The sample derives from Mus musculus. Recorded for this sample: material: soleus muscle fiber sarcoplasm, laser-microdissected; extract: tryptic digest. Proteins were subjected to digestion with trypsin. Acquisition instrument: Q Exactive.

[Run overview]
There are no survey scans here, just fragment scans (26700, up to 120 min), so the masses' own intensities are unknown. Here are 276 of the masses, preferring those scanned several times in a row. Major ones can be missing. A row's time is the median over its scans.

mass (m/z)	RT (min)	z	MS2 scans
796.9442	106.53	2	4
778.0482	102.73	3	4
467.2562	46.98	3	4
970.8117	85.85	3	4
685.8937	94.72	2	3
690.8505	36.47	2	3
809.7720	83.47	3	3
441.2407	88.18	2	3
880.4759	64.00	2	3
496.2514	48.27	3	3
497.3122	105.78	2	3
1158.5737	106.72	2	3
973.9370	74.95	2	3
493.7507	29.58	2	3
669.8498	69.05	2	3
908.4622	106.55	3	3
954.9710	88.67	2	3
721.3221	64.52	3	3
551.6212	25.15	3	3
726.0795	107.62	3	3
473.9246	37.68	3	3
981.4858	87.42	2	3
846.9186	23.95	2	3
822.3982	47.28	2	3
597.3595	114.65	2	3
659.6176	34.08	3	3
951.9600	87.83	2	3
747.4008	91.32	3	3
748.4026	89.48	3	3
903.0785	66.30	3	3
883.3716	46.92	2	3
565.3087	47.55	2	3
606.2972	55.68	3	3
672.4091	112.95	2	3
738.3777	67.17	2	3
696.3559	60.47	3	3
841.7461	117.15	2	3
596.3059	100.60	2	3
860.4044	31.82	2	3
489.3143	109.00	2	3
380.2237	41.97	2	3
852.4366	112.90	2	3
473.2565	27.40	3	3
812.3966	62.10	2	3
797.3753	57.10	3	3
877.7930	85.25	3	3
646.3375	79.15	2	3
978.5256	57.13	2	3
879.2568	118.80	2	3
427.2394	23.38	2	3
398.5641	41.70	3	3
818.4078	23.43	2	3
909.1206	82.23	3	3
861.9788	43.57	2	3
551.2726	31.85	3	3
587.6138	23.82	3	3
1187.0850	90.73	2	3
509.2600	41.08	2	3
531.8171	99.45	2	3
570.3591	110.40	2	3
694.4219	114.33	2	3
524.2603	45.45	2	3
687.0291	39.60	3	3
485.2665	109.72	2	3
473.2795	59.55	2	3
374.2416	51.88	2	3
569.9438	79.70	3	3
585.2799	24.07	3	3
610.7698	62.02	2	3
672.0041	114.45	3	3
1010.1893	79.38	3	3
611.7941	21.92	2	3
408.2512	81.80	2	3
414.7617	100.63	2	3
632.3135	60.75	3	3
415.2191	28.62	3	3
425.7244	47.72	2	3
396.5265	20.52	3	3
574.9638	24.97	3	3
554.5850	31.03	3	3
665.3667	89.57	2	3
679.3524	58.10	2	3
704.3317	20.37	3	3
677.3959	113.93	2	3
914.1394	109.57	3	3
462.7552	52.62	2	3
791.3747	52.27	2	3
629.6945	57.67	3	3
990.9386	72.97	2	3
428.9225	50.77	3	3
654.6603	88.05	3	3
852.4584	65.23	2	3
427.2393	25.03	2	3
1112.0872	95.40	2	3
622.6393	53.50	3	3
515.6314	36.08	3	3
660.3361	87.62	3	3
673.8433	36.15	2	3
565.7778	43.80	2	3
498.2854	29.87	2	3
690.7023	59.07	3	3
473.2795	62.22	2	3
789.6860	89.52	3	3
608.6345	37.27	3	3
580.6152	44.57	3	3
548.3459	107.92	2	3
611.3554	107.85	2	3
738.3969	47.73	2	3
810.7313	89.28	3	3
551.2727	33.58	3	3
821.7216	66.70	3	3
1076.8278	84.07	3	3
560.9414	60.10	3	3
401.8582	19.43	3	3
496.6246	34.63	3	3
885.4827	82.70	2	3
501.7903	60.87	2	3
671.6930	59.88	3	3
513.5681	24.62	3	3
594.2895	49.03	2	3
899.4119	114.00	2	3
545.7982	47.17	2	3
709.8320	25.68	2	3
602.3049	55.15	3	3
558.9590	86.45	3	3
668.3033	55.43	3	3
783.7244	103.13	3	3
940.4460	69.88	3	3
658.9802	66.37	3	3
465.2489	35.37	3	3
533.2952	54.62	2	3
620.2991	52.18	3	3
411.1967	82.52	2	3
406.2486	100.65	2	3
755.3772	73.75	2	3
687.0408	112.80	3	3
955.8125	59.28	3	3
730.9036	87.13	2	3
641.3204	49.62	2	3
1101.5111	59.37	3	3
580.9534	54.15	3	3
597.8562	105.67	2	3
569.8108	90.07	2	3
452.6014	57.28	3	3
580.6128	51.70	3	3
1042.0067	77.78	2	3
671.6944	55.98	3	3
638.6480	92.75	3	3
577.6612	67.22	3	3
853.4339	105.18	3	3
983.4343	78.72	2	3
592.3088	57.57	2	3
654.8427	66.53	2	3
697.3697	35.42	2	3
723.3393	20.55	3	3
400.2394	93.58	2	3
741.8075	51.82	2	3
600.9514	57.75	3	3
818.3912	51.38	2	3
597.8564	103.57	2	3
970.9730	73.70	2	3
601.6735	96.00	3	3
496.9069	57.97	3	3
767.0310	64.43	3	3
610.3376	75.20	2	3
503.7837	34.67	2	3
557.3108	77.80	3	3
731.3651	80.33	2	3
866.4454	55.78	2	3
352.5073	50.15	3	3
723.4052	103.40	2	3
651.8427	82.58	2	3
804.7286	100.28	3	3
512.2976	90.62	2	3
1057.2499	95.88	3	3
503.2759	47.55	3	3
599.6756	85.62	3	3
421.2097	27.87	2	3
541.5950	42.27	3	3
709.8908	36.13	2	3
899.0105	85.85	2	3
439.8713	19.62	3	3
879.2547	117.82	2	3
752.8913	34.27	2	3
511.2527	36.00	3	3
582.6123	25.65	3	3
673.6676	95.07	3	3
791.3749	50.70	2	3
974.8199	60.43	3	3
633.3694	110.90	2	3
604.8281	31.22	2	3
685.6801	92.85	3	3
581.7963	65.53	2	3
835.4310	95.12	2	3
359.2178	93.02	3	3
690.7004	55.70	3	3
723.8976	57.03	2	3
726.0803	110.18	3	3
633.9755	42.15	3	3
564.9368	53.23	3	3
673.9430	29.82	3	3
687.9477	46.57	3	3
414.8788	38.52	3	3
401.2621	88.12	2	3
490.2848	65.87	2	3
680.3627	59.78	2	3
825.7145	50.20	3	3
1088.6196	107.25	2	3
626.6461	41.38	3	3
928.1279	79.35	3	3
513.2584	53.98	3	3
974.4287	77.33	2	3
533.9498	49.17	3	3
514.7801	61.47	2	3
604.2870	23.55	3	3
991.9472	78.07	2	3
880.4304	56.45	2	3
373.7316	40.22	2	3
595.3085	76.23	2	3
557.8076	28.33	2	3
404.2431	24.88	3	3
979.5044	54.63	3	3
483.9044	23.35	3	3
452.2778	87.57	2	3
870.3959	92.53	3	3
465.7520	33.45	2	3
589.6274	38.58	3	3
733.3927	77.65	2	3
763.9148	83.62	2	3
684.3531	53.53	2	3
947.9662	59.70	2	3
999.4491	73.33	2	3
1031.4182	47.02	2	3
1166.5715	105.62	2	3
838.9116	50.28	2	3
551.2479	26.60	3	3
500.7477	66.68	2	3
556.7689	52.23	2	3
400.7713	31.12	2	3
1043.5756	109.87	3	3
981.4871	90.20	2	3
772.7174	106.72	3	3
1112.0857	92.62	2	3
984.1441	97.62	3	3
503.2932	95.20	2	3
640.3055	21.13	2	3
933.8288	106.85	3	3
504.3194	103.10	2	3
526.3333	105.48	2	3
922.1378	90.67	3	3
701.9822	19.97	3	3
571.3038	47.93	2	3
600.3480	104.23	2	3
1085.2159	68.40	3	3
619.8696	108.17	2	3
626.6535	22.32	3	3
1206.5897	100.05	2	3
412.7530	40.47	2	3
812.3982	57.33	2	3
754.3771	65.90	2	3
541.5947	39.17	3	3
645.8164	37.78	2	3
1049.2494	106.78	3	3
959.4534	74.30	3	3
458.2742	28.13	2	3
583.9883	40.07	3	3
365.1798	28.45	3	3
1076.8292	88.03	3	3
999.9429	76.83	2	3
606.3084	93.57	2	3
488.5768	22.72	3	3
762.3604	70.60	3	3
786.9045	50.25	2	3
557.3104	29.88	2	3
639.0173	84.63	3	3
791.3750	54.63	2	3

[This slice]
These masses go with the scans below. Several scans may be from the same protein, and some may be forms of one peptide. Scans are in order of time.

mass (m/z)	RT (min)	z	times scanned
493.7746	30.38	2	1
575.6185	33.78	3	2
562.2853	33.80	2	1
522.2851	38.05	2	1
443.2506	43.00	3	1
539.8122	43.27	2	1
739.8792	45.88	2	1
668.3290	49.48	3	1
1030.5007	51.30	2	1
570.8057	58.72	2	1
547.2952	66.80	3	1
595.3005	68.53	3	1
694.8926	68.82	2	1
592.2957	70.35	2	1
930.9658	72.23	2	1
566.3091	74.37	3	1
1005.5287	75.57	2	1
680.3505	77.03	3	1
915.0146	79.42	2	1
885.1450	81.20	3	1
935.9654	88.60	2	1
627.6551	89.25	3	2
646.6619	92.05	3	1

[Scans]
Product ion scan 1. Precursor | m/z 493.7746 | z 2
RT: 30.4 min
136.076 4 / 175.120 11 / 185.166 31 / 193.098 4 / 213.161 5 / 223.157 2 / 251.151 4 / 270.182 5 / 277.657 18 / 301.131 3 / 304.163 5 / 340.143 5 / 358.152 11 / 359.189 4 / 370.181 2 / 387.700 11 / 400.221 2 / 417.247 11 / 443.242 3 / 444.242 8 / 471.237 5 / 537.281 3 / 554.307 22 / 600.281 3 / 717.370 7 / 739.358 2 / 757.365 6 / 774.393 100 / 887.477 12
Identified fragments: 175.120 = y1 +R, 304.163 = y2 +E, 417.247 = y3 +L, 554.307 = y4 +H, 277.657 = y4(2+), 717.370 = y5 +Y, 359.189 = y5(2+), 774.393 = y6 +G, 387.700 = y6(2+), 887.477 = y7 +I, 444.242 = y7(2+), 213.161 = b2 +VI, 270.182 = b3 +G, 400.221 = y3-NH3, 537.281 = y4-NH3, 757.365 = y6-NH3, 185.166 = a2, 223.157 = int. HL-CO, 251.151 = int. HL, 301.131 = int. YH, 358.152 = int. GYH, 471.237 = int. IGYH, 136.076 = Imm-Y
Top hit: VIGYHLER
Match probability: 99%

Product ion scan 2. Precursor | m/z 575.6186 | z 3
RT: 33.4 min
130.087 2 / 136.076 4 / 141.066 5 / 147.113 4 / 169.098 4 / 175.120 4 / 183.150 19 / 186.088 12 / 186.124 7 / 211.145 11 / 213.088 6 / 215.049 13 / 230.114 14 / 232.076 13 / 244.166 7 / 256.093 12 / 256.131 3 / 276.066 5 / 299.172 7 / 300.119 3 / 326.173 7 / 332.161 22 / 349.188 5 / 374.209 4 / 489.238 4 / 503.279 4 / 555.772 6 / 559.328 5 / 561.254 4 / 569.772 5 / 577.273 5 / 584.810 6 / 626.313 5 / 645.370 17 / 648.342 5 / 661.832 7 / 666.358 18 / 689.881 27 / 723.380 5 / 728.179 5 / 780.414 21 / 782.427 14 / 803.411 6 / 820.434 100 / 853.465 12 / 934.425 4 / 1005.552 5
Identified fragments: 147.113 = y1 +K, 244.166 = y2 +P, 666.358 = y6, 723.380 = y7 +G, 820.434 = y8 +P, 1005.552 = y9 +K(+57.02), 503.279 = y9(2+), 584.810 = y10(2+) +Y, 689.881 = y12(2+) +PI, 232.076 = b2 +AC(+57.02), 130.087 = y1-NH3, 803.411 = y8-NH3, 569.772 = b10-H2O(2+), 183.150 = int. PI-CO, 211.145 = int. PI, 213.088 = int. DP, 276.066 = int. C(+57.02)D, 326.173 = int. DPI, 349.188 = int. YK(+57.02), 374.209 = int. PIY, 489.238 = int. DPIY, 559.328 = int. PIYK(+57.02), 577.273 = int. PGPPNN, 136.076 = Imm-Y
Top hit: AC(+57.02)DPIYK(+57.02)PGPPNNPK
Match probability: 90%

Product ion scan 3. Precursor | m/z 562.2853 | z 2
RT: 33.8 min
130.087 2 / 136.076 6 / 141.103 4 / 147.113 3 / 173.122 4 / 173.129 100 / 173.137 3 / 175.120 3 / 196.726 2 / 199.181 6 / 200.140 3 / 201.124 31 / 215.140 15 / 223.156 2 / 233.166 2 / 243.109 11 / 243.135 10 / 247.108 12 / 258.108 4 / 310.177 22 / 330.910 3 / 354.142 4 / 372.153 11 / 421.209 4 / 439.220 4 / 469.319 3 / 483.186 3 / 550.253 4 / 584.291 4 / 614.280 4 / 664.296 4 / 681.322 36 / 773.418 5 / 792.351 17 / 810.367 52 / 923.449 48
Identified fragments: 147.113 = y1 +K, 310.177 = y2 +Y, 439.220 = y3 +E, 681.322 = y5 +NQ, 810.367 = y6 +E, 923.449 = y7 +I, 201.124 = b2 +SL, 130.087 = y1-NH3, 421.209 = y3-H2O, 550.253 = y4-NH3, 664.296 = y5-NH3, 792.351 = y6-H2O, 173.129 = a2, 215.140 = int. IE-CO, 243.109 = int. NQ, 243.135 = int. IE, 258.108 = int. QE, 354.142 = int. ENQ-H2O, 372.153 = int. ENQ, 136.076 = Imm-Y
Top hit: SLIENQEYK
Match probability: 99%

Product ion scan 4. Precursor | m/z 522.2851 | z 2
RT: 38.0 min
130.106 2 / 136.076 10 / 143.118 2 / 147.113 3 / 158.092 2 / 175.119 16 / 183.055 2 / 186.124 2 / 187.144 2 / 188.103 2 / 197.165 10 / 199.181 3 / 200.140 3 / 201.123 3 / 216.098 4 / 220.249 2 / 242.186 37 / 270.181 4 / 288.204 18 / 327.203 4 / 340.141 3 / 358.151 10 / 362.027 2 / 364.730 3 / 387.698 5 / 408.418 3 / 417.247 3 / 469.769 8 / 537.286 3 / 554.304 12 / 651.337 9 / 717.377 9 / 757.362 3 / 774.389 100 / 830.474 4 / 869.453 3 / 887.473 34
Relative to scan 1, the neutral mass is about 57.02 Da heavier. Recurring here: that scan's y1, y3, y4, y6, y6(2+) and y7. Moved by the same mass: scan 1's b2 to 270.181, b3 to 327.203.
Identified fragments: 175.119 = y1 +R, 417.247 = y3 +LE, 554.304 = y4 +H, 774.389 = y6 +GY, 387.698 = y6(2+), 887.473 = y7 +I, 270.181 = b2 +(+57.02)-VI, 327.203 = b3 +G, 869.453 = b7, 158.092 = y1-NH3, 757.362 = y6-NH3, 242.186 = a2, 358.151 = int. GYH, 136.076 = Imm-Y
Top hit: (+57.02)-VIGYHLER
Match probability: 85%

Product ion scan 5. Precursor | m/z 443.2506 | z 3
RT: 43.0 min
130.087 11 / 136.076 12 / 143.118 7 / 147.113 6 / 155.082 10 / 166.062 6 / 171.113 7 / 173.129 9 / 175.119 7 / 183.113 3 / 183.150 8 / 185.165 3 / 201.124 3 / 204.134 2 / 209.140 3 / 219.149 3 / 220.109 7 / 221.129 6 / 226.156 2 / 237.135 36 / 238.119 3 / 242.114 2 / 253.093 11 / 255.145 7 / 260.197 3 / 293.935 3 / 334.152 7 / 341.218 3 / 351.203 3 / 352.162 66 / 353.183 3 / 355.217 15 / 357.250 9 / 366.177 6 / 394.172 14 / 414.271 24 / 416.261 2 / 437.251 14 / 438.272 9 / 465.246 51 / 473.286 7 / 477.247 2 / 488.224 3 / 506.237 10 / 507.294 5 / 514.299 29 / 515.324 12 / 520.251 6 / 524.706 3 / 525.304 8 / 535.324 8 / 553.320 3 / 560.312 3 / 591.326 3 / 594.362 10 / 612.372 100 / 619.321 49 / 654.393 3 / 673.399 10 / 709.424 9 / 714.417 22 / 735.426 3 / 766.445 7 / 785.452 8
Identified fragments: 147.113 = y1 +K, 260.197 = y2 +I, 357.250 = y3 +P, 414.271 = y4 +G, 515.324 = y5 +T, 612.372 = y6 +P, 709.424 = y7 +P, 355.217 = y7(2+), 766.445 = y8 +G, 237.135 = b2 +VH, 352.162 = b3 +D, 465.246 = b4 +I, 619.321 = b6 +PG, 591.326 = b12(2+), 130.087 = y1-NH3, 594.362 = y6-H2O, 334.152 = b3-H2O, 477.247 = b10-H2O(2+), 209.140 = a2, 437.251 = parent-H2O(3+), 155.082 = int. PG, 253.093 = int. HD, 353.183 = int. GPPT, 366.177 = int. HDI
Top hit: VHDIPGPPTGPIK
Match probability: 99%

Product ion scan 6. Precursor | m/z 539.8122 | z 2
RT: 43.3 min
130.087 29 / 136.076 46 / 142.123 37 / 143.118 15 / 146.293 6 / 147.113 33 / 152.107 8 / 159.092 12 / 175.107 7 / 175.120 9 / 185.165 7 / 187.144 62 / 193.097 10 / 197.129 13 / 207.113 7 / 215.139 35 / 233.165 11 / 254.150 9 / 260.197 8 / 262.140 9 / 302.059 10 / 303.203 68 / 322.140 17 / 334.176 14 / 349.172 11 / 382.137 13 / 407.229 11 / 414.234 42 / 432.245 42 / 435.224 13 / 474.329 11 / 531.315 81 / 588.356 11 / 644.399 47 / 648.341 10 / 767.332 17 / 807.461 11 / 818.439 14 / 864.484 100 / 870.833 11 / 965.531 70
Identified fragments: 147.113 = y1 +K, 303.203 = y2 +K(+27.99), 432.245 = y3 +E, 531.315 = y4 +V, 644.399 = y5 +I, 807.461 = y6 +Y, 864.484 = y7 +G, 965.531 = y8 +T, 215.139 = b2 +IT, 435.224 = b4 +GY, 130.087 = y1-NH3, 414.234 = y3-H2O, 197.129 = b2-H2O, 254.150 = b3-H2O, 187.144 = a2, 407.229 = a4, 322.140 = int. TGY, 334.176 = int. GYI, 136.076 = Imm-Y
Top hit: ITGYIVEK(+27.99)K
Match probability: 90%

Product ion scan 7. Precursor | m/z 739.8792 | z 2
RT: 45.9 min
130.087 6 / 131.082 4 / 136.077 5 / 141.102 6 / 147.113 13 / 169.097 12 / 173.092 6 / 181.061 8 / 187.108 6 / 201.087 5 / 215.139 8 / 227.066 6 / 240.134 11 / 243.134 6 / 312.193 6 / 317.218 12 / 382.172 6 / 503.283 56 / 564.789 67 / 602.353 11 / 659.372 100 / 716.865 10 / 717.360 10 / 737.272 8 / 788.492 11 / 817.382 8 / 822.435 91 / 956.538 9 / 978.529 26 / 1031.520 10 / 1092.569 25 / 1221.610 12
Identified fragments: 147.113 = y1 +K, 317.218 = y3 +GL, 503.283 = y5 +GE, 602.353 = y6 +V, 659.372 = y7 +G, 822.435 = y8 +Y, 978.529 = y9 +K(+27.99), 1092.569 = y10 +N, 1221.610 = y11 +E, 187.108 = b2 +VS, 130.087 = y1-NH3, 169.097 = b2-H2O, 240.134 = b3-H2O, 173.092 = int. AE-CO, 201.087 = int. AE, 136.077 = Imm-Y
Top hit: VSAENK(+27.99)YGVGEGLK
Match probability: 90%

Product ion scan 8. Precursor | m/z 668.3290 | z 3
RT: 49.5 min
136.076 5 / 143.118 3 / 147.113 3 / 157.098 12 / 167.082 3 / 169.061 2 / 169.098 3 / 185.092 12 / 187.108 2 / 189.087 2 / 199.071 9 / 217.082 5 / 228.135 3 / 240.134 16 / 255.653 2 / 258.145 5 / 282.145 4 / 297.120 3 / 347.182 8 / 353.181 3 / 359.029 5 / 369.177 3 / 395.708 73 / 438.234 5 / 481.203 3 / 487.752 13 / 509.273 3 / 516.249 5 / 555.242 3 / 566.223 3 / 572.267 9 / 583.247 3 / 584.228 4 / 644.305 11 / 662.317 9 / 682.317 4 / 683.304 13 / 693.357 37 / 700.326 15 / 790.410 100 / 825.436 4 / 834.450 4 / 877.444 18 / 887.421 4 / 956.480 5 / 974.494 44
Identified fragments: 147.113 = y1 +K, 438.234 = y3 +YQ, 509.273 = y4 +A, 693.357 = y6 +PS, 347.182 = y6(2+), 790.410 = y7 +P, 395.708 = y7(2+), 877.444 = y8 +S, 974.494 = y9 +P, 487.752 = y9(2+), 187.108 = b2 +VS, 258.145 = b3 +A, 572.267 = b6 +ENA, 700.326 = b8 +AG, 956.480 = y9-H2O, 169.098 = b2-H2O, 240.134 = b3-H2O, 369.177 = b4-H2O, 555.242 = b6-NH3, 682.317 = b8-H2O, 683.304 = b8-NH3, 157.098 = int. PS-CO, 167.082 = int. PS-H2O, 185.092 = int. PS, 189.087 = int. SE-CO, 199.071 = int. SE-H2O, 217.082 = int. SE, 282.145 = int. PSP, 353.181 = int. PPSA, 516.249 = int. PPSAY, 644.305 = int. PPSAYQ, 136.076 = Imm-Y
Top hit: VSAENAAGLSEPSPPSAYQK
Match probability: 99%

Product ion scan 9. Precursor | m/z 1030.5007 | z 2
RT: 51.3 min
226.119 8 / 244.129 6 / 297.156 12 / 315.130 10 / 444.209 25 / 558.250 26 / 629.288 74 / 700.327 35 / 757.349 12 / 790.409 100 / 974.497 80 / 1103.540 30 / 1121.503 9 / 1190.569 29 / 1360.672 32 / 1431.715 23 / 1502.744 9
Against scan 8, this peptide measures about 57.02 Da heavier. Shared peaks include that scan's y7 and y9. Moved by the same mass: that scan's b2 to 244.129, b6 to 629.288, b8 to 757.349.
Identified fragments: 790.409 = y7, 974.497 = y9 +PS, 1103.540 = y10 +E, 1190.569 = y11 +S, 1360.672 = y13 +GL, 1431.715 = y14 +A, 1502.744 = y15 +A, 244.129 = b2 +(+57.02)-VS, 444.209 = b4 +AE, 558.250 = b5 +N, 629.288 = b6 +A, 700.327 = b7 +A, 757.349 = b8 +G, 226.119 = b2-H2O, 297.156 = b3-H2O, 315.130 = int. AEN
Top hit: (+57.02)-VSAENAAGLSEPSPPSAYQK
Match probability: 75%

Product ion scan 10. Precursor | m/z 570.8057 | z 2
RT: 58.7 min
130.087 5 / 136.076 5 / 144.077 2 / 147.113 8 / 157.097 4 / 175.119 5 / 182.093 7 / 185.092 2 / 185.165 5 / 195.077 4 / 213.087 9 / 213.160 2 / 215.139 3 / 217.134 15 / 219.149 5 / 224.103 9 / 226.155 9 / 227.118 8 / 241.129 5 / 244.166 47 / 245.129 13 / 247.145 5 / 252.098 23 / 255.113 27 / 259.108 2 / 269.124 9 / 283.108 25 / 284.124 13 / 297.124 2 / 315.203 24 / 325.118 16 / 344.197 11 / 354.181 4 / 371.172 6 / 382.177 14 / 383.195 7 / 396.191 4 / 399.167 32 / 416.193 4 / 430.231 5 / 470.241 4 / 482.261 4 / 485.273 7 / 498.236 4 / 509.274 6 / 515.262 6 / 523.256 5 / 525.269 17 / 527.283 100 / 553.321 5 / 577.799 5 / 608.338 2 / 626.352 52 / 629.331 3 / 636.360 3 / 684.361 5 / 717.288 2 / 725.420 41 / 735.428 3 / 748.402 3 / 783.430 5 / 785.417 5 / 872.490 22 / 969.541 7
Identified fragments: 147.113 = y1 +K, 244.166 = y2 +P, 315.203 = y3 +A, 430.231 = y4 +D, 527.283 = y5 +P, 626.352 = y6 +V, 725.420 = y7 +V, 872.490 = y8 +F, 969.541 = y9 +P, 485.273 = y9(2+), 269.124 = b2 +(+57.02)-NP, 416.193 = b3 +F, 515.262 = b4 +V, 130.087 = y1-NH3, 226.155 = y2-H2O, 509.274 = y5-H2O, 608.338 = y6-H2O, 252.098 = b2-NH3, 399.167 = b3-NH3, 498.236 = b4-NH3, 144.077 = a1, 241.129 = a2, 185.092 = int. PD-CO, 213.087 = int. PD, 217.134 = int. PF-CO, 219.149 = int. FV-CO, 245.129 = int. PF, 247.145 = int. FV, 284.124 = int. PDA, 344.197 = int. PFV, 383.195 = int. VPDA
Top hit: (+57.02)-NPFVVPDAPK
Match probability: 75%

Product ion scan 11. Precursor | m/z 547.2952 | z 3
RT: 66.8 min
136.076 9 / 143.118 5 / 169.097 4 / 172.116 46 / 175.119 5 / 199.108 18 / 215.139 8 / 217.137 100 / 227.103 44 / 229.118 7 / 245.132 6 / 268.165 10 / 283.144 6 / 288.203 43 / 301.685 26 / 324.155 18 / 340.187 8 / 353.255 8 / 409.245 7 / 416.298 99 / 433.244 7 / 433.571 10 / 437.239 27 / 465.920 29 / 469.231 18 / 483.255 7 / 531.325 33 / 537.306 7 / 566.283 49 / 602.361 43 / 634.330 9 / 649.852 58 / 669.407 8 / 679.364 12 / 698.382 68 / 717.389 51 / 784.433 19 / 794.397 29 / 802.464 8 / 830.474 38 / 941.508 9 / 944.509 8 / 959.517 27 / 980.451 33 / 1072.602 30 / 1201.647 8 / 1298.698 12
Identified fragments: 416.298 = y3 +LRK, 531.325 = y4 +D, 602.361 = y5 +A, 301.685 = y5(2+), 717.389 = y6 +D, 830.474 = y7 +L, 959.517 = y8 +E, 1072.602 = y9 +I, 1201.647 = y10 +E, 1298.698 = y11 +P, 649.852 = y11(2+), 433.571 = y11(3+), 698.382 = y12(2+) +P, 465.920 = y12(3+), 245.132 = b2 +ML, 941.508 = y8-H2O, 217.137 = a2, 199.108 = int. PE-CO, 227.103 = int. PE, 229.118 = int. LD, 324.155 = int. PPE, 340.187 = int. PEI, 437.239 = int. LPPE, 469.231 = int. PEIE, 566.283 = int. PPEIE, 679.364 = int. PPEIEL
Top hit: MLPPEIELDADLRK
Match probability: 99%

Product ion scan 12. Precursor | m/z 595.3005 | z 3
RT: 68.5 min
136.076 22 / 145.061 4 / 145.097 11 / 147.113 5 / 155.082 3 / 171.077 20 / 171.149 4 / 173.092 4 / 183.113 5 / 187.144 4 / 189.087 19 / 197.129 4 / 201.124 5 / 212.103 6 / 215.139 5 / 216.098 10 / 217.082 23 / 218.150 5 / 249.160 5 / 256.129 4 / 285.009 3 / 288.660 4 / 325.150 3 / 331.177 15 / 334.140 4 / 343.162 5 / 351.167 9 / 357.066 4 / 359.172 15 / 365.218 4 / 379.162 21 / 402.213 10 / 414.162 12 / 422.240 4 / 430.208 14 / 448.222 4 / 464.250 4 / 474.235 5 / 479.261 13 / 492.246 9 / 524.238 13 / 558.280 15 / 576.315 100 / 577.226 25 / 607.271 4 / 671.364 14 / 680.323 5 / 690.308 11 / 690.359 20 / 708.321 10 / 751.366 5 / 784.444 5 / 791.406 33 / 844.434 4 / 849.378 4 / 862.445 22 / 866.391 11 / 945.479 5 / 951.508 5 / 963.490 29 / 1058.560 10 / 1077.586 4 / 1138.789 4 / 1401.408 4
Identified fragments: 147.113 = y1 +K, 218.150 = y2 +A, 365.218 = y3 +F, 183.113 = y3(2+), 422.240 = y4 +G, 479.261 = y5 +G, 576.315 = y6 +P, 288.660 = y6(2+), 690.359 = y7 +N, 791.406 = y8 +T, 862.445 = y9 +A, 963.490 = y10 +T, 217.082 = b2 +TD, 708.321 = b7, 201.124 = y2-NH3, 844.434 = y9-H2O, 945.479 = y10-H2O, 1058.560 = y11-H2O, 414.162 = b5-H2O, 577.226 = b6-H2O, 690.308 = b7-H2O, 189.087 = a2, 680.323 = a7, 145.061 = int. SG, 145.097 = int. TA-CO, 155.082 = int. PG, 173.092 = int. TA, 187.144 = int. LT-CO, 197.129 = int. LT-H2O, 212.103 = int. NP, 215.139 = int. LT, 216.098 = int. TN, 359.172 = int. PGGF, 379.162 = int. SGAY, 430.208 = int. PGGFA, 136.076 = Imm-Y
Top hit: TDSGAYILTATNPGGFAK
Match probability: 99%

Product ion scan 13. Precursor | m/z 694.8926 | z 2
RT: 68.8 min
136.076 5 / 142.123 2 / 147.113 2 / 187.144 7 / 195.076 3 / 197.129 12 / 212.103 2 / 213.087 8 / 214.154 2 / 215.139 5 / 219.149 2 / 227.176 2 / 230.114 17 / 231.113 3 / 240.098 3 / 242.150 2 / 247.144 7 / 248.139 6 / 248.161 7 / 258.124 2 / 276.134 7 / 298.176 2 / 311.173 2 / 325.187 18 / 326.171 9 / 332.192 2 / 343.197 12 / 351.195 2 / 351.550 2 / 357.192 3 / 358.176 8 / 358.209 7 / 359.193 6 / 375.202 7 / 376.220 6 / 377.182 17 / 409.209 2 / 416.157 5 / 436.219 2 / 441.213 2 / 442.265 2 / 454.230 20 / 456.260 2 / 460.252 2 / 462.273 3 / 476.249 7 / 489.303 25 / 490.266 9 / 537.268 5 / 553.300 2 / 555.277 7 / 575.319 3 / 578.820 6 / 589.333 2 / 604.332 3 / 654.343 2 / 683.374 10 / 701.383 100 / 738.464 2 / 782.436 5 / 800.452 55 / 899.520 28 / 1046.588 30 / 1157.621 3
Identified fragments: 147.113 = y1 +K, 248.161 = y2 +T, 376.220 = y3 +Q, 489.303 = y4 +L, 604.332 = y5 +D, 701.383 = y6 +P, 351.195 = y6(2+), 800.452 = y7 +V, 899.520 = y8 +V, 1046.588 = y9 +F, 215.139 = b2 +IT, 343.197 = b3 +Q, 490.266 = b4 +F, 589.333 = b5 +V, 358.209 = y3-H2O, 359.193 = y3-NH3, 683.374 = y6-H2O, 782.436 = y7-H2O, 1157.621 = y10-NH3, 578.820 = y10-H2O(2+), 197.129 = b2-H2O, 325.187 = b3-H2O, 326.171 = b3-NH3, 187.144 = a2, 462.273 = a4, 212.103 = int. TQ-H2O, 213.087 = int. PD, 214.154 = int. LQ-CO, 219.149 = int. FV-CO, 230.114 = int. TQ, 242.150 = int. LQ, 247.144 = int. FV, 248.139 = int. QF-CO, 276.134 = int. QF, 375.202 = int. QFV, 377.182 = int. TQF, 454.230 = int. PDLQ, 476.249 = int. TQFV, 555.277 = int. PDLQT
Top hit: ITQFVVPDLQTK
Match probability: 99%

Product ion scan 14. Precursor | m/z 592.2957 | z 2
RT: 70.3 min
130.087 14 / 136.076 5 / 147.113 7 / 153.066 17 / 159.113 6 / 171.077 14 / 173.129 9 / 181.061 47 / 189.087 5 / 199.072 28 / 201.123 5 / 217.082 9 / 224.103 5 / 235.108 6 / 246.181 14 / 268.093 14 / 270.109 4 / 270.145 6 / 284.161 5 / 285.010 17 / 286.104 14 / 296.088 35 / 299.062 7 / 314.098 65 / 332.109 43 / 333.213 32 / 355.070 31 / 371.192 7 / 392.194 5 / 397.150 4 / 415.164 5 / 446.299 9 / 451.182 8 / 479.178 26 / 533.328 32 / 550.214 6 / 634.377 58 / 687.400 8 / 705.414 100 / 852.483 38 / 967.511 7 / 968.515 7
Identified fragments: 147.113 = y1 +K, 246.181 = y2 +V, 333.213 = y3 +S, 446.299 = y4 +L, 533.328 = y5 +S, 634.377 = y6 +T, 705.414 = y7 +A, 852.483 = y8 +F, 967.511 = y9 +D, 217.082 = b2 +(+27.99)-ST, 332.109 = b3 +D, 479.178 = b4 +F, 550.214 = b5 +A, 130.087 = y1-NH3, 687.400 = y7-H2O, 199.072 = b2-H2O, 314.098 = b3-H2O, 189.087 = a2, 451.182 = a4, 173.129 = int. SL-CO, 201.123 = int. SL, 968.515 = y9 iso1
Top hit: (+27.99)-STDFATSLSVK
Match probability: 90%

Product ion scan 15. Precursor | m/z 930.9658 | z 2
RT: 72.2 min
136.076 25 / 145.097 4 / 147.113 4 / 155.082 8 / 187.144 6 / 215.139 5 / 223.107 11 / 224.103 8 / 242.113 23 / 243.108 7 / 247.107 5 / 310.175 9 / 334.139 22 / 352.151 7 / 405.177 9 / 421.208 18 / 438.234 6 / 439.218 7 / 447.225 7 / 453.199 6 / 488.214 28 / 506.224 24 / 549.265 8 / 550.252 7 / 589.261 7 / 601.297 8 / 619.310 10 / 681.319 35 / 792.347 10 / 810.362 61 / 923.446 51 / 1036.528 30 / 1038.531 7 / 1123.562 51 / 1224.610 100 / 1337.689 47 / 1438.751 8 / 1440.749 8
Against scan 3, this peptide measures about 737.36 Da heavier. The peaks in common include scan 3's y1, y2, y3, y5, y6 and y7.
Identified fragments: 147.113 = y1 +K, 310.175 = y2 +Y, 439.218 = y3 +E, 681.319 = y5 +NQ, 810.362 = y6 +E, 923.446 = y7 +I, 1036.528 = y8 +L, 1123.562 = y9 +S, 1224.610 = y10 +T, 1337.689 = y11 +I, 1438.751 = y12 +T, 421.208 = y3-H2O, 549.265 = y4-H2O, 550.252 = y4-NH3, 792.347 = y6-H2O, 155.082 = b2-H2O, 242.113 = b3-H2O, 405.177 = b4-H2O, 506.224 = b5-H2O, 619.310 = b6-H2O, 145.097 = a2, 187.144 = int. TI-CO, 215.139 = int. TI, 243.108 = int. NQ, 334.139 = int. TSY-H2O, 352.151 = int. TSY, 453.199 = int. TSYT, 136.076 = Imm-Y
Top hit: ATSYTITSLIENQEYK
Match probability: 99%

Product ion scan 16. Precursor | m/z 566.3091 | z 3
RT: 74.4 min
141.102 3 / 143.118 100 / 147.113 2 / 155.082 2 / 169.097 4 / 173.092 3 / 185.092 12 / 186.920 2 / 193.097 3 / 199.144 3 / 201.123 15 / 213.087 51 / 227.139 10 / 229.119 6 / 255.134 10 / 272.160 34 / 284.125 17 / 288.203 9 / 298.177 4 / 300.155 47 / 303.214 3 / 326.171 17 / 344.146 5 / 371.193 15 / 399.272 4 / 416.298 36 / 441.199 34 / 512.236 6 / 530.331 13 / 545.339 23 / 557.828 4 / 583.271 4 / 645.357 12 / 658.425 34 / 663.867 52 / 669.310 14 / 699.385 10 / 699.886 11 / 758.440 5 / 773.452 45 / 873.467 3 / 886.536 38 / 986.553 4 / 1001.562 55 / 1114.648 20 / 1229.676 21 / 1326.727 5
Identified fragments: 147.113 = y1 +K, 303.214 = y2 +R, 416.298 = y3 +L, 545.339 = y4 +E, 658.425 = y5 +L, 773.452 = y6 +D, 886.536 = y7 +L, 1001.562 = y8 +D, 1114.648 = y9 +I, 557.828 = y9(2+), 1229.676 = y10 +D, 1326.727 = y11 +P, 663.867 = y11(2+), 699.385 = y12(2+) +A, 300.155 = b2 +(+57.02)-LE, 371.193 = b3 +A, 583.271 = b5 +PD, 399.272 = y3-NH3, 143.118 = a1, 272.160 = a2, 141.102 = int. AP-CO, 169.097 = int. AP, 185.092 = int. PD-CO, 201.123 = int. DI-CO, 213.087 = int. PD, 229.119 = int. DI, 284.125 = int. APD, 326.171 = int. PDI, 344.146 = int. DID, 441.199 = int. PDID, 669.310 = int. PDIDLD, 699.886 = y12(2+) iso1
Top hit: (+57.02)-LEAPDIDLDLELRK
Match probability: 65%
Lower-ranked matches: LE(+57.02)APDIDLDLELRK 5%

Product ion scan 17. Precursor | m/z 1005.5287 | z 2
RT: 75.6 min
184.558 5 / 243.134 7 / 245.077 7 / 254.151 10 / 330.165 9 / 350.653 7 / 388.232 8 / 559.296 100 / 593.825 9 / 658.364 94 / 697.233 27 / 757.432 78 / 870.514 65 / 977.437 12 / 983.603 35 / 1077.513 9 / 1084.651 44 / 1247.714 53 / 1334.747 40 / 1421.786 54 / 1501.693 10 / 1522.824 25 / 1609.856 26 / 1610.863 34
Identified fragments: 388.232 = y3 +VNR, 559.296 = y5 +GN, 658.364 = y6 +V, 757.432 = y7 +V, 870.514 = y8 +L, 983.603 = y9 +L, 1084.651 = y10 +T, 1247.714 = y11 +Y, 1334.747 = y12 +S, 1421.786 = y13 +S, 1522.824 = y14 +T, 1609.856 = y15 +S, 254.151 = b3-H2O, 243.134 = int. IE, 330.165 = int. SIE, 1610.863 = y15 iso1
Top hit: ASIESTSSYTLLVVGNVNR
Match probability: 99%

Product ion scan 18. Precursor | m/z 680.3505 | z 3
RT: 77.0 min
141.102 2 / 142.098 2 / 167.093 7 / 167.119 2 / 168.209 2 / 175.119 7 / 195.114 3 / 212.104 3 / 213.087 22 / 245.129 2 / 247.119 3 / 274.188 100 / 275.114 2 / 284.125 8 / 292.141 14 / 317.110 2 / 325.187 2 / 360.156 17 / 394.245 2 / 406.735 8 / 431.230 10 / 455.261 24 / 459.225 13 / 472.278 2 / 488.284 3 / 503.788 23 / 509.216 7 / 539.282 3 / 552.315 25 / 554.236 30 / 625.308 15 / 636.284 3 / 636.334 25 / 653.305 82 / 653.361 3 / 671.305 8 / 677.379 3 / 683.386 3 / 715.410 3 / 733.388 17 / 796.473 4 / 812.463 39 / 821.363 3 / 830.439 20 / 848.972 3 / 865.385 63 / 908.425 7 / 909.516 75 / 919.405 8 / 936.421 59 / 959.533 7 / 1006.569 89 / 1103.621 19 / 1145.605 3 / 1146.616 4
Identified fragments: 175.119 = y1 +R, 274.188 = y2 +V, 195.114 = y3(2+) +D, 488.284 = y4 +V, 715.410 = y6 +NI, 812.463 = y7 +P, 406.735 = y7(2+), 909.516 = y8 +P, 455.261 = y8(2+), 1006.569 = y9 +P, 503.788 = y9(2+), 1103.621 = y10 +P, 552.315 = y10(2+), 292.141 = b2 +H(+57.02)P, 554.236 = b4 +FD, 653.305 = b5 +V, 865.385 = b7 +PD, 936.421 = b8 +A, 167.093 = a1, 625.308 = a5, 908.425 = a8, 212.104 = int. PN, 213.087 = int. PD, 245.129 = int. PF, 284.125 = int. PDA, 325.187 = int. PNI, 360.156 = int. PFD, 459.225 = int. PFDV, 539.282 = int. PNIVD, 636.334 = int. PPNIVD, 671.305 = int. PFDVPD
Top hit: H(+57.02)PFDVPDAPPPPNIVDVR
Match probability: 40%
Lower-ranked matches: (+57.02)-HPFDVPDAPPPPNIVDVR 30%

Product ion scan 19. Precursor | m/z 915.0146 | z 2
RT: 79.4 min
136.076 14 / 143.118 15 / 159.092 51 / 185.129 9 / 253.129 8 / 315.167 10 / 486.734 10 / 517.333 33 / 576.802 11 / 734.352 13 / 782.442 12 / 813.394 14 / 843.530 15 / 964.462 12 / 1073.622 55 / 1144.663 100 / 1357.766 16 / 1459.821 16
Identified fragments: 517.333 = y4, 843.530 = y7 +VQV, 1073.622 = y9 +TE, 1144.663 = y10 +A, 1357.766 = y12 +NV, 185.129 = b2 +LA, 315.167 = int. TNV, 159.092 = Imm-W
Top hit: LAWTNVATEVQVTK(+27.99)LK
Match probability: 35%

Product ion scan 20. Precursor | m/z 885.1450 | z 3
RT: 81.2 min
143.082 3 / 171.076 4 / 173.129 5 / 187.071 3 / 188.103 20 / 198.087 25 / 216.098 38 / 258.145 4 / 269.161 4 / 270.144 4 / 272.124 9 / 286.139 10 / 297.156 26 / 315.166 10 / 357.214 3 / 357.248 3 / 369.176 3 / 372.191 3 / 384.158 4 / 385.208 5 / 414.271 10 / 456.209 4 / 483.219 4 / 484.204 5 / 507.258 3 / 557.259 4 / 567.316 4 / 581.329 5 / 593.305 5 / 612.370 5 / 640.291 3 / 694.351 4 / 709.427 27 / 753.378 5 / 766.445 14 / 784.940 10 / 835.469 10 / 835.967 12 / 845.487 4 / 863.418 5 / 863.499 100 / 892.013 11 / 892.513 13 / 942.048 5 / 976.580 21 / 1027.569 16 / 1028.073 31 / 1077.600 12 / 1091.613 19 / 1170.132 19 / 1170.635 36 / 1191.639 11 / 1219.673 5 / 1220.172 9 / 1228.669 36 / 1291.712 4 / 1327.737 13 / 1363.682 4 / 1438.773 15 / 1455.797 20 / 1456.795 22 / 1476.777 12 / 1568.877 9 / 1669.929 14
Compared with scan 5, the neutral mass is about 1325.68 Da heavier. The peaks in common include that scan's y3, y4, y6, y7 and y8.
Identified fragments: 357.248 = y3 +PIK, 414.271 = y4 +G, 612.370 = y6 +PT, 709.427 = y7 +P, 766.445 = y8 +G, 863.499 = y9 +P, 976.580 = y10 +I, 1091.613 = y11 +D, 1228.669 = y12 +H, 1327.737 = y13 +V, 1455.797 = y14 +Q, 1568.877 = y15 +I, 784.940 = y15(2+), 1669.929 = y16 +T, 835.469 = y16(2+), 892.013 = y17(2+) +I, 1027.569 = y20(2+) +GDV, 1170.132 = y23(2+) +GEV, 1219.673 = y24(2+) +V, 216.098 = b2 +NT, 315.166 = b3 +V, 372.191 = b4 +G, 845.487 = y9-H2O, 1438.773 = y14-NH3, 198.087 = b2-H2O, 297.156 = b3-H2O, 483.219 = b5-H2O, 484.204 = b5-NH3, 640.291 = b7-NH3, 188.103 = a2, 187.071 = int. GE, 258.145 = int. TVG, 272.124 = int. VGD, 286.139 = int. VGE, 385.208 = int. VGEV, 507.258 = int. PGPPTG, 835.967 = y16(2+) iso1, 892.513 = y17(2+) iso1, 1028.073 = y20(2+) iso1, 1170.635 = y23(2+) iso1, 1220.172 = y24(2+) iso1, 1456.795 = y14 iso1
Top hit: NTVGEVGDVITIQVHDIPGPPTGPIK
Match probability: 99%

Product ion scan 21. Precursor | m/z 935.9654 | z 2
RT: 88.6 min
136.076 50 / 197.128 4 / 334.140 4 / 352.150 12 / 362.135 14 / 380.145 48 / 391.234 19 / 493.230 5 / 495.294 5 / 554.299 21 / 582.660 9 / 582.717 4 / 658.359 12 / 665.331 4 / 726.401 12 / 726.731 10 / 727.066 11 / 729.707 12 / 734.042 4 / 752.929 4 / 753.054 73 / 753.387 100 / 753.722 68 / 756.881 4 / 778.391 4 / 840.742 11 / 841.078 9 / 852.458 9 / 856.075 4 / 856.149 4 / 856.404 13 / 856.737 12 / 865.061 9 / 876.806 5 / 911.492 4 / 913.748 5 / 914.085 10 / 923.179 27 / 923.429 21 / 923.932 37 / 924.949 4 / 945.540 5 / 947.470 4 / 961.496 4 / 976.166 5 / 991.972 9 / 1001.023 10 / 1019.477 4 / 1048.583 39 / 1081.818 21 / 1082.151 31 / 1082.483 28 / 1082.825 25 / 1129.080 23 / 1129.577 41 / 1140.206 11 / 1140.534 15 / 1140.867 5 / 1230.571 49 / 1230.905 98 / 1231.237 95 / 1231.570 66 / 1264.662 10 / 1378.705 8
Identified fragments: 391.234 = y3 +PFK, 554.299 = y4 +Y, 753.387 = y6 +AQ, 852.458 = y7 +V, 1048.583 = y9 +PV, 1264.662 = y11 +SE, 1378.705 = y12 +N, 380.145 = b3 +(+27.99)-STY, 493.230 = b4 +L, 1019.477 = b9, 665.331 = y5-NH3, 362.135 = b3-H2O, 352.150 = a3, 495.294 = int. PVVAQ, 658.359 = int. PVVAQY, 136.076 = Imm-Y
Top hit: (+27.99)-STYLNSEPVVAQYPFK
Match probability: 80%

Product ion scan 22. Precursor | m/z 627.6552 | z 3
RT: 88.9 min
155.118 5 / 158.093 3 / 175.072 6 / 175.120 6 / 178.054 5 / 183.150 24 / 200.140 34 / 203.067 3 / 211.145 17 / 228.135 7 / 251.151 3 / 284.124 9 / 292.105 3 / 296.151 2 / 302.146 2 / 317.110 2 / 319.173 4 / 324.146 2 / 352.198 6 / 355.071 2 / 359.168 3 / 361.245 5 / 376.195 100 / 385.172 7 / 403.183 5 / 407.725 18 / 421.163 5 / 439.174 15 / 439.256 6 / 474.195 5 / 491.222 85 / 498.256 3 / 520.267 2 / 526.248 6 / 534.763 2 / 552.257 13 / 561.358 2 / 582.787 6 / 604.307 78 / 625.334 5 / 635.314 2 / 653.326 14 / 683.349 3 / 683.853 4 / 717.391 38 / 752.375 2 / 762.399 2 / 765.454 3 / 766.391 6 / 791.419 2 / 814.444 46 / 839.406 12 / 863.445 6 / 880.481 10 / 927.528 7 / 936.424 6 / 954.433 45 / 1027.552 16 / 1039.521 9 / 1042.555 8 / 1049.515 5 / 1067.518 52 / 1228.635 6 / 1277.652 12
Identified fragments: 175.120 = y1 +R, 319.173 = y3 +GS, 376.195 = y4 +G, 491.222 = y5 +D, 604.307 = y6 +I, 717.391 = y7 +L, 814.444 = y8 +P, 407.725 = y8(2+), 927.528 = y9 +L, 1042.555 = y10 +D, 1228.635 = y11 +W, 683.349 = y12(2+) +H, 203.067 = b2 +DS, 403.183 = b4 +VT, 653.326 = b6 +LH, 839.406 = b7 +W, 954.433 = b8 +D, 1067.518 = b9 +L, 582.787 = b10(2+) +P, 1277.652 = b11 +L, 158.093 = y1-NH3, 302.146 = y3-NH3, 359.168 = y4-NH3, 474.195 = y5-NH3, 284.124 = b3-H2O, 385.172 = b4-H2O, 498.256 = b5-H2O, 635.314 = b6-H2O, 936.424 = b8-H2O, 1049.515 = b9-H2O, 175.072 = a2, 625.334 = a6, 1039.521 = a9, 183.150 = int. LP-CO, 211.145 = int. LP, 251.151 = int. LH, 296.151 = int. HW-CO, 317.110 = int. DGGS, 324.146 = int. HW, 352.198 = int. TLH, 439.174 = int. HWD, 439.256 = int. DLPL, 552.257 = int. LHWD, 683.853 = y12(2+) iso1
Top hit: DSVTLHWDLPLIDGGSR
Match probability: 99%

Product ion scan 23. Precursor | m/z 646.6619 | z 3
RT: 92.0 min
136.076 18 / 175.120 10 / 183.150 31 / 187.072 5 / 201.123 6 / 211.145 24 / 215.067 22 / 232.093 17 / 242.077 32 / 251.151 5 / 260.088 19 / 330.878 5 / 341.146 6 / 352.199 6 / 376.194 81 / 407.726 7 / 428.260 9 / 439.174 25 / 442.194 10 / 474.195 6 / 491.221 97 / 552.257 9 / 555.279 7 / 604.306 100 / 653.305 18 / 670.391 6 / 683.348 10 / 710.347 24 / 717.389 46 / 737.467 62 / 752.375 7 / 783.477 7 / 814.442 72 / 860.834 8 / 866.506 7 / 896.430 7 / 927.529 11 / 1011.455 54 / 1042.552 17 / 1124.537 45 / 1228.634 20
Relative to scan 22, this peptide measures about 57.02 Da heavier. Shared peaks include scan 22's y6, y7, y8, y8(2+), y9, y10, y11 and y12(2+). Shifted by that mass: that scan's b2 to 260.088, b6 to 710.347, b7 to 896.430, b8 to 1011.455, b9 to 1124.537.
Identified fragments: 175.120 = y1 +R, 376.194 = y4 +GGS, 491.221 = y5 +D, 604.306 = y6 +I, 717.389 = y7 +L, 814.442 = y8 +P, 407.726 = y8(2+), 927.529 = y9 +L, 1042.552 = y10 +D, 1228.634 = y11 +W, 683.348 = y12(2+) +H, 260.088 = b2 +(+57.02)-DS, 710.347 = b6, 896.430 = b7 +W, 1011.455 = b8 +D, 1124.537 = b9 +L, 474.195 = y5-NH3, 242.077 = b2-H2O, 341.146 = b3-H2O, 442.194 = b4-H2O, 555.279 = b5-H2O, 232.093 = a2, 183.150 = int. LP-CO, 201.123 = int. VT, 211.145 = int. LP, 251.151 = int. LH, 352.199 = int. TLH, 439.174 = int. HWD, 552.257 = int. LHWD
Top hit: (+57.02)-DSVTLHWDLPLIDGGSR
Match probability: 60%
Lower-ranked matches: D(+57.02)SVTLHWDLPLIDGGSR 10%

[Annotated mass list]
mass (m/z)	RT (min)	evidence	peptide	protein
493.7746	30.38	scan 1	VIGYHLER	Ttn
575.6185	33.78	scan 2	AC(+57.02)DPIYK(+57.02)PGPPNNPK	Ttn
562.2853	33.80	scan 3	SLIENQEYK	Ttn
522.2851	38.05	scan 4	(+57.02)-VIGYHLER	Ttn
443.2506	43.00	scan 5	VHDIPGPPTGPIK	Ttn
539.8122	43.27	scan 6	ITGYIVEK(+27.99)K	Ttn
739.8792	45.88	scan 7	VSAENK(+27.99)YGVGEGLK	Ttn
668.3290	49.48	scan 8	VSAENAAGLSEPSPPSAYQK	Ttn
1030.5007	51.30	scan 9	(+57.02)-VSAENAAGLSEPSPPSAYQK (uncertain)	Ttn, if the peptide is right
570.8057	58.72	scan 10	(+57.02)-NPFVVPDAPK (uncertain)	Ttn, if the peptide is right
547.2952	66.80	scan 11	MLPPEIELDADLRK	Ttn
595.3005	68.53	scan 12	TDSGAYILTATNPGGFAK	Ttn
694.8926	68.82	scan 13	ITQFVVPDLQTK	Ttn
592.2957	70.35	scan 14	(+27.99)-STDFATSLSVK	Ttn
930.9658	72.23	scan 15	ATSYTITSLIENQEYK	Ttn
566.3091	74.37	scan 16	(+57.02)-LEAPDIDLDLELRK (uncertain)	Ttn, if the peptide is right
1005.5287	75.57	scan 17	ASIESTSSYTLLVVGNVNR	Ttn
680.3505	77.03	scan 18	H(+57.02)PFDVPDAPPPPNIVDVR (only a guess)	Ttn, if the peptide is right
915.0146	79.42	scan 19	LAWTNVATEVQVTK(+27.99)LK (only a guess)	Ttn, if the peptide is right
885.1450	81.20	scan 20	NTVGEVGDVITIQVHDIPGPPTGPIK	Ttn
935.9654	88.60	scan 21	(+27.99)-STYLNSEPVVAQYPFK (uncertain)	Ttn, if the peptide is right
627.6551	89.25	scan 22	DSVTLHWDLPLIDGGSR	Ttn
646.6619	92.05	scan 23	(+57.02)-DSVTLHWDLPLIDGGSR (uncertain)	Ttn, if the peptide is right

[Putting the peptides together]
- Scans 1, 2, 3, 4, 5, 6, 7, 8, 11, 12, 13, 14, 15, 17, 20 and 22: 15 peptides of Titin (Ttn, A2ASS6). These scans cover residues 21939-21952, 22519-22530, 22671-22687, 22931-22956, 23316-23333, 23602-23617, 23644-23657, 23694-23712, 24161-24168, 24259-24267, 24383-24393 and 24600-24634 of its 35213 residues. Scans 9, 10, 16, 18, 19, 21 and 23 may belong here too.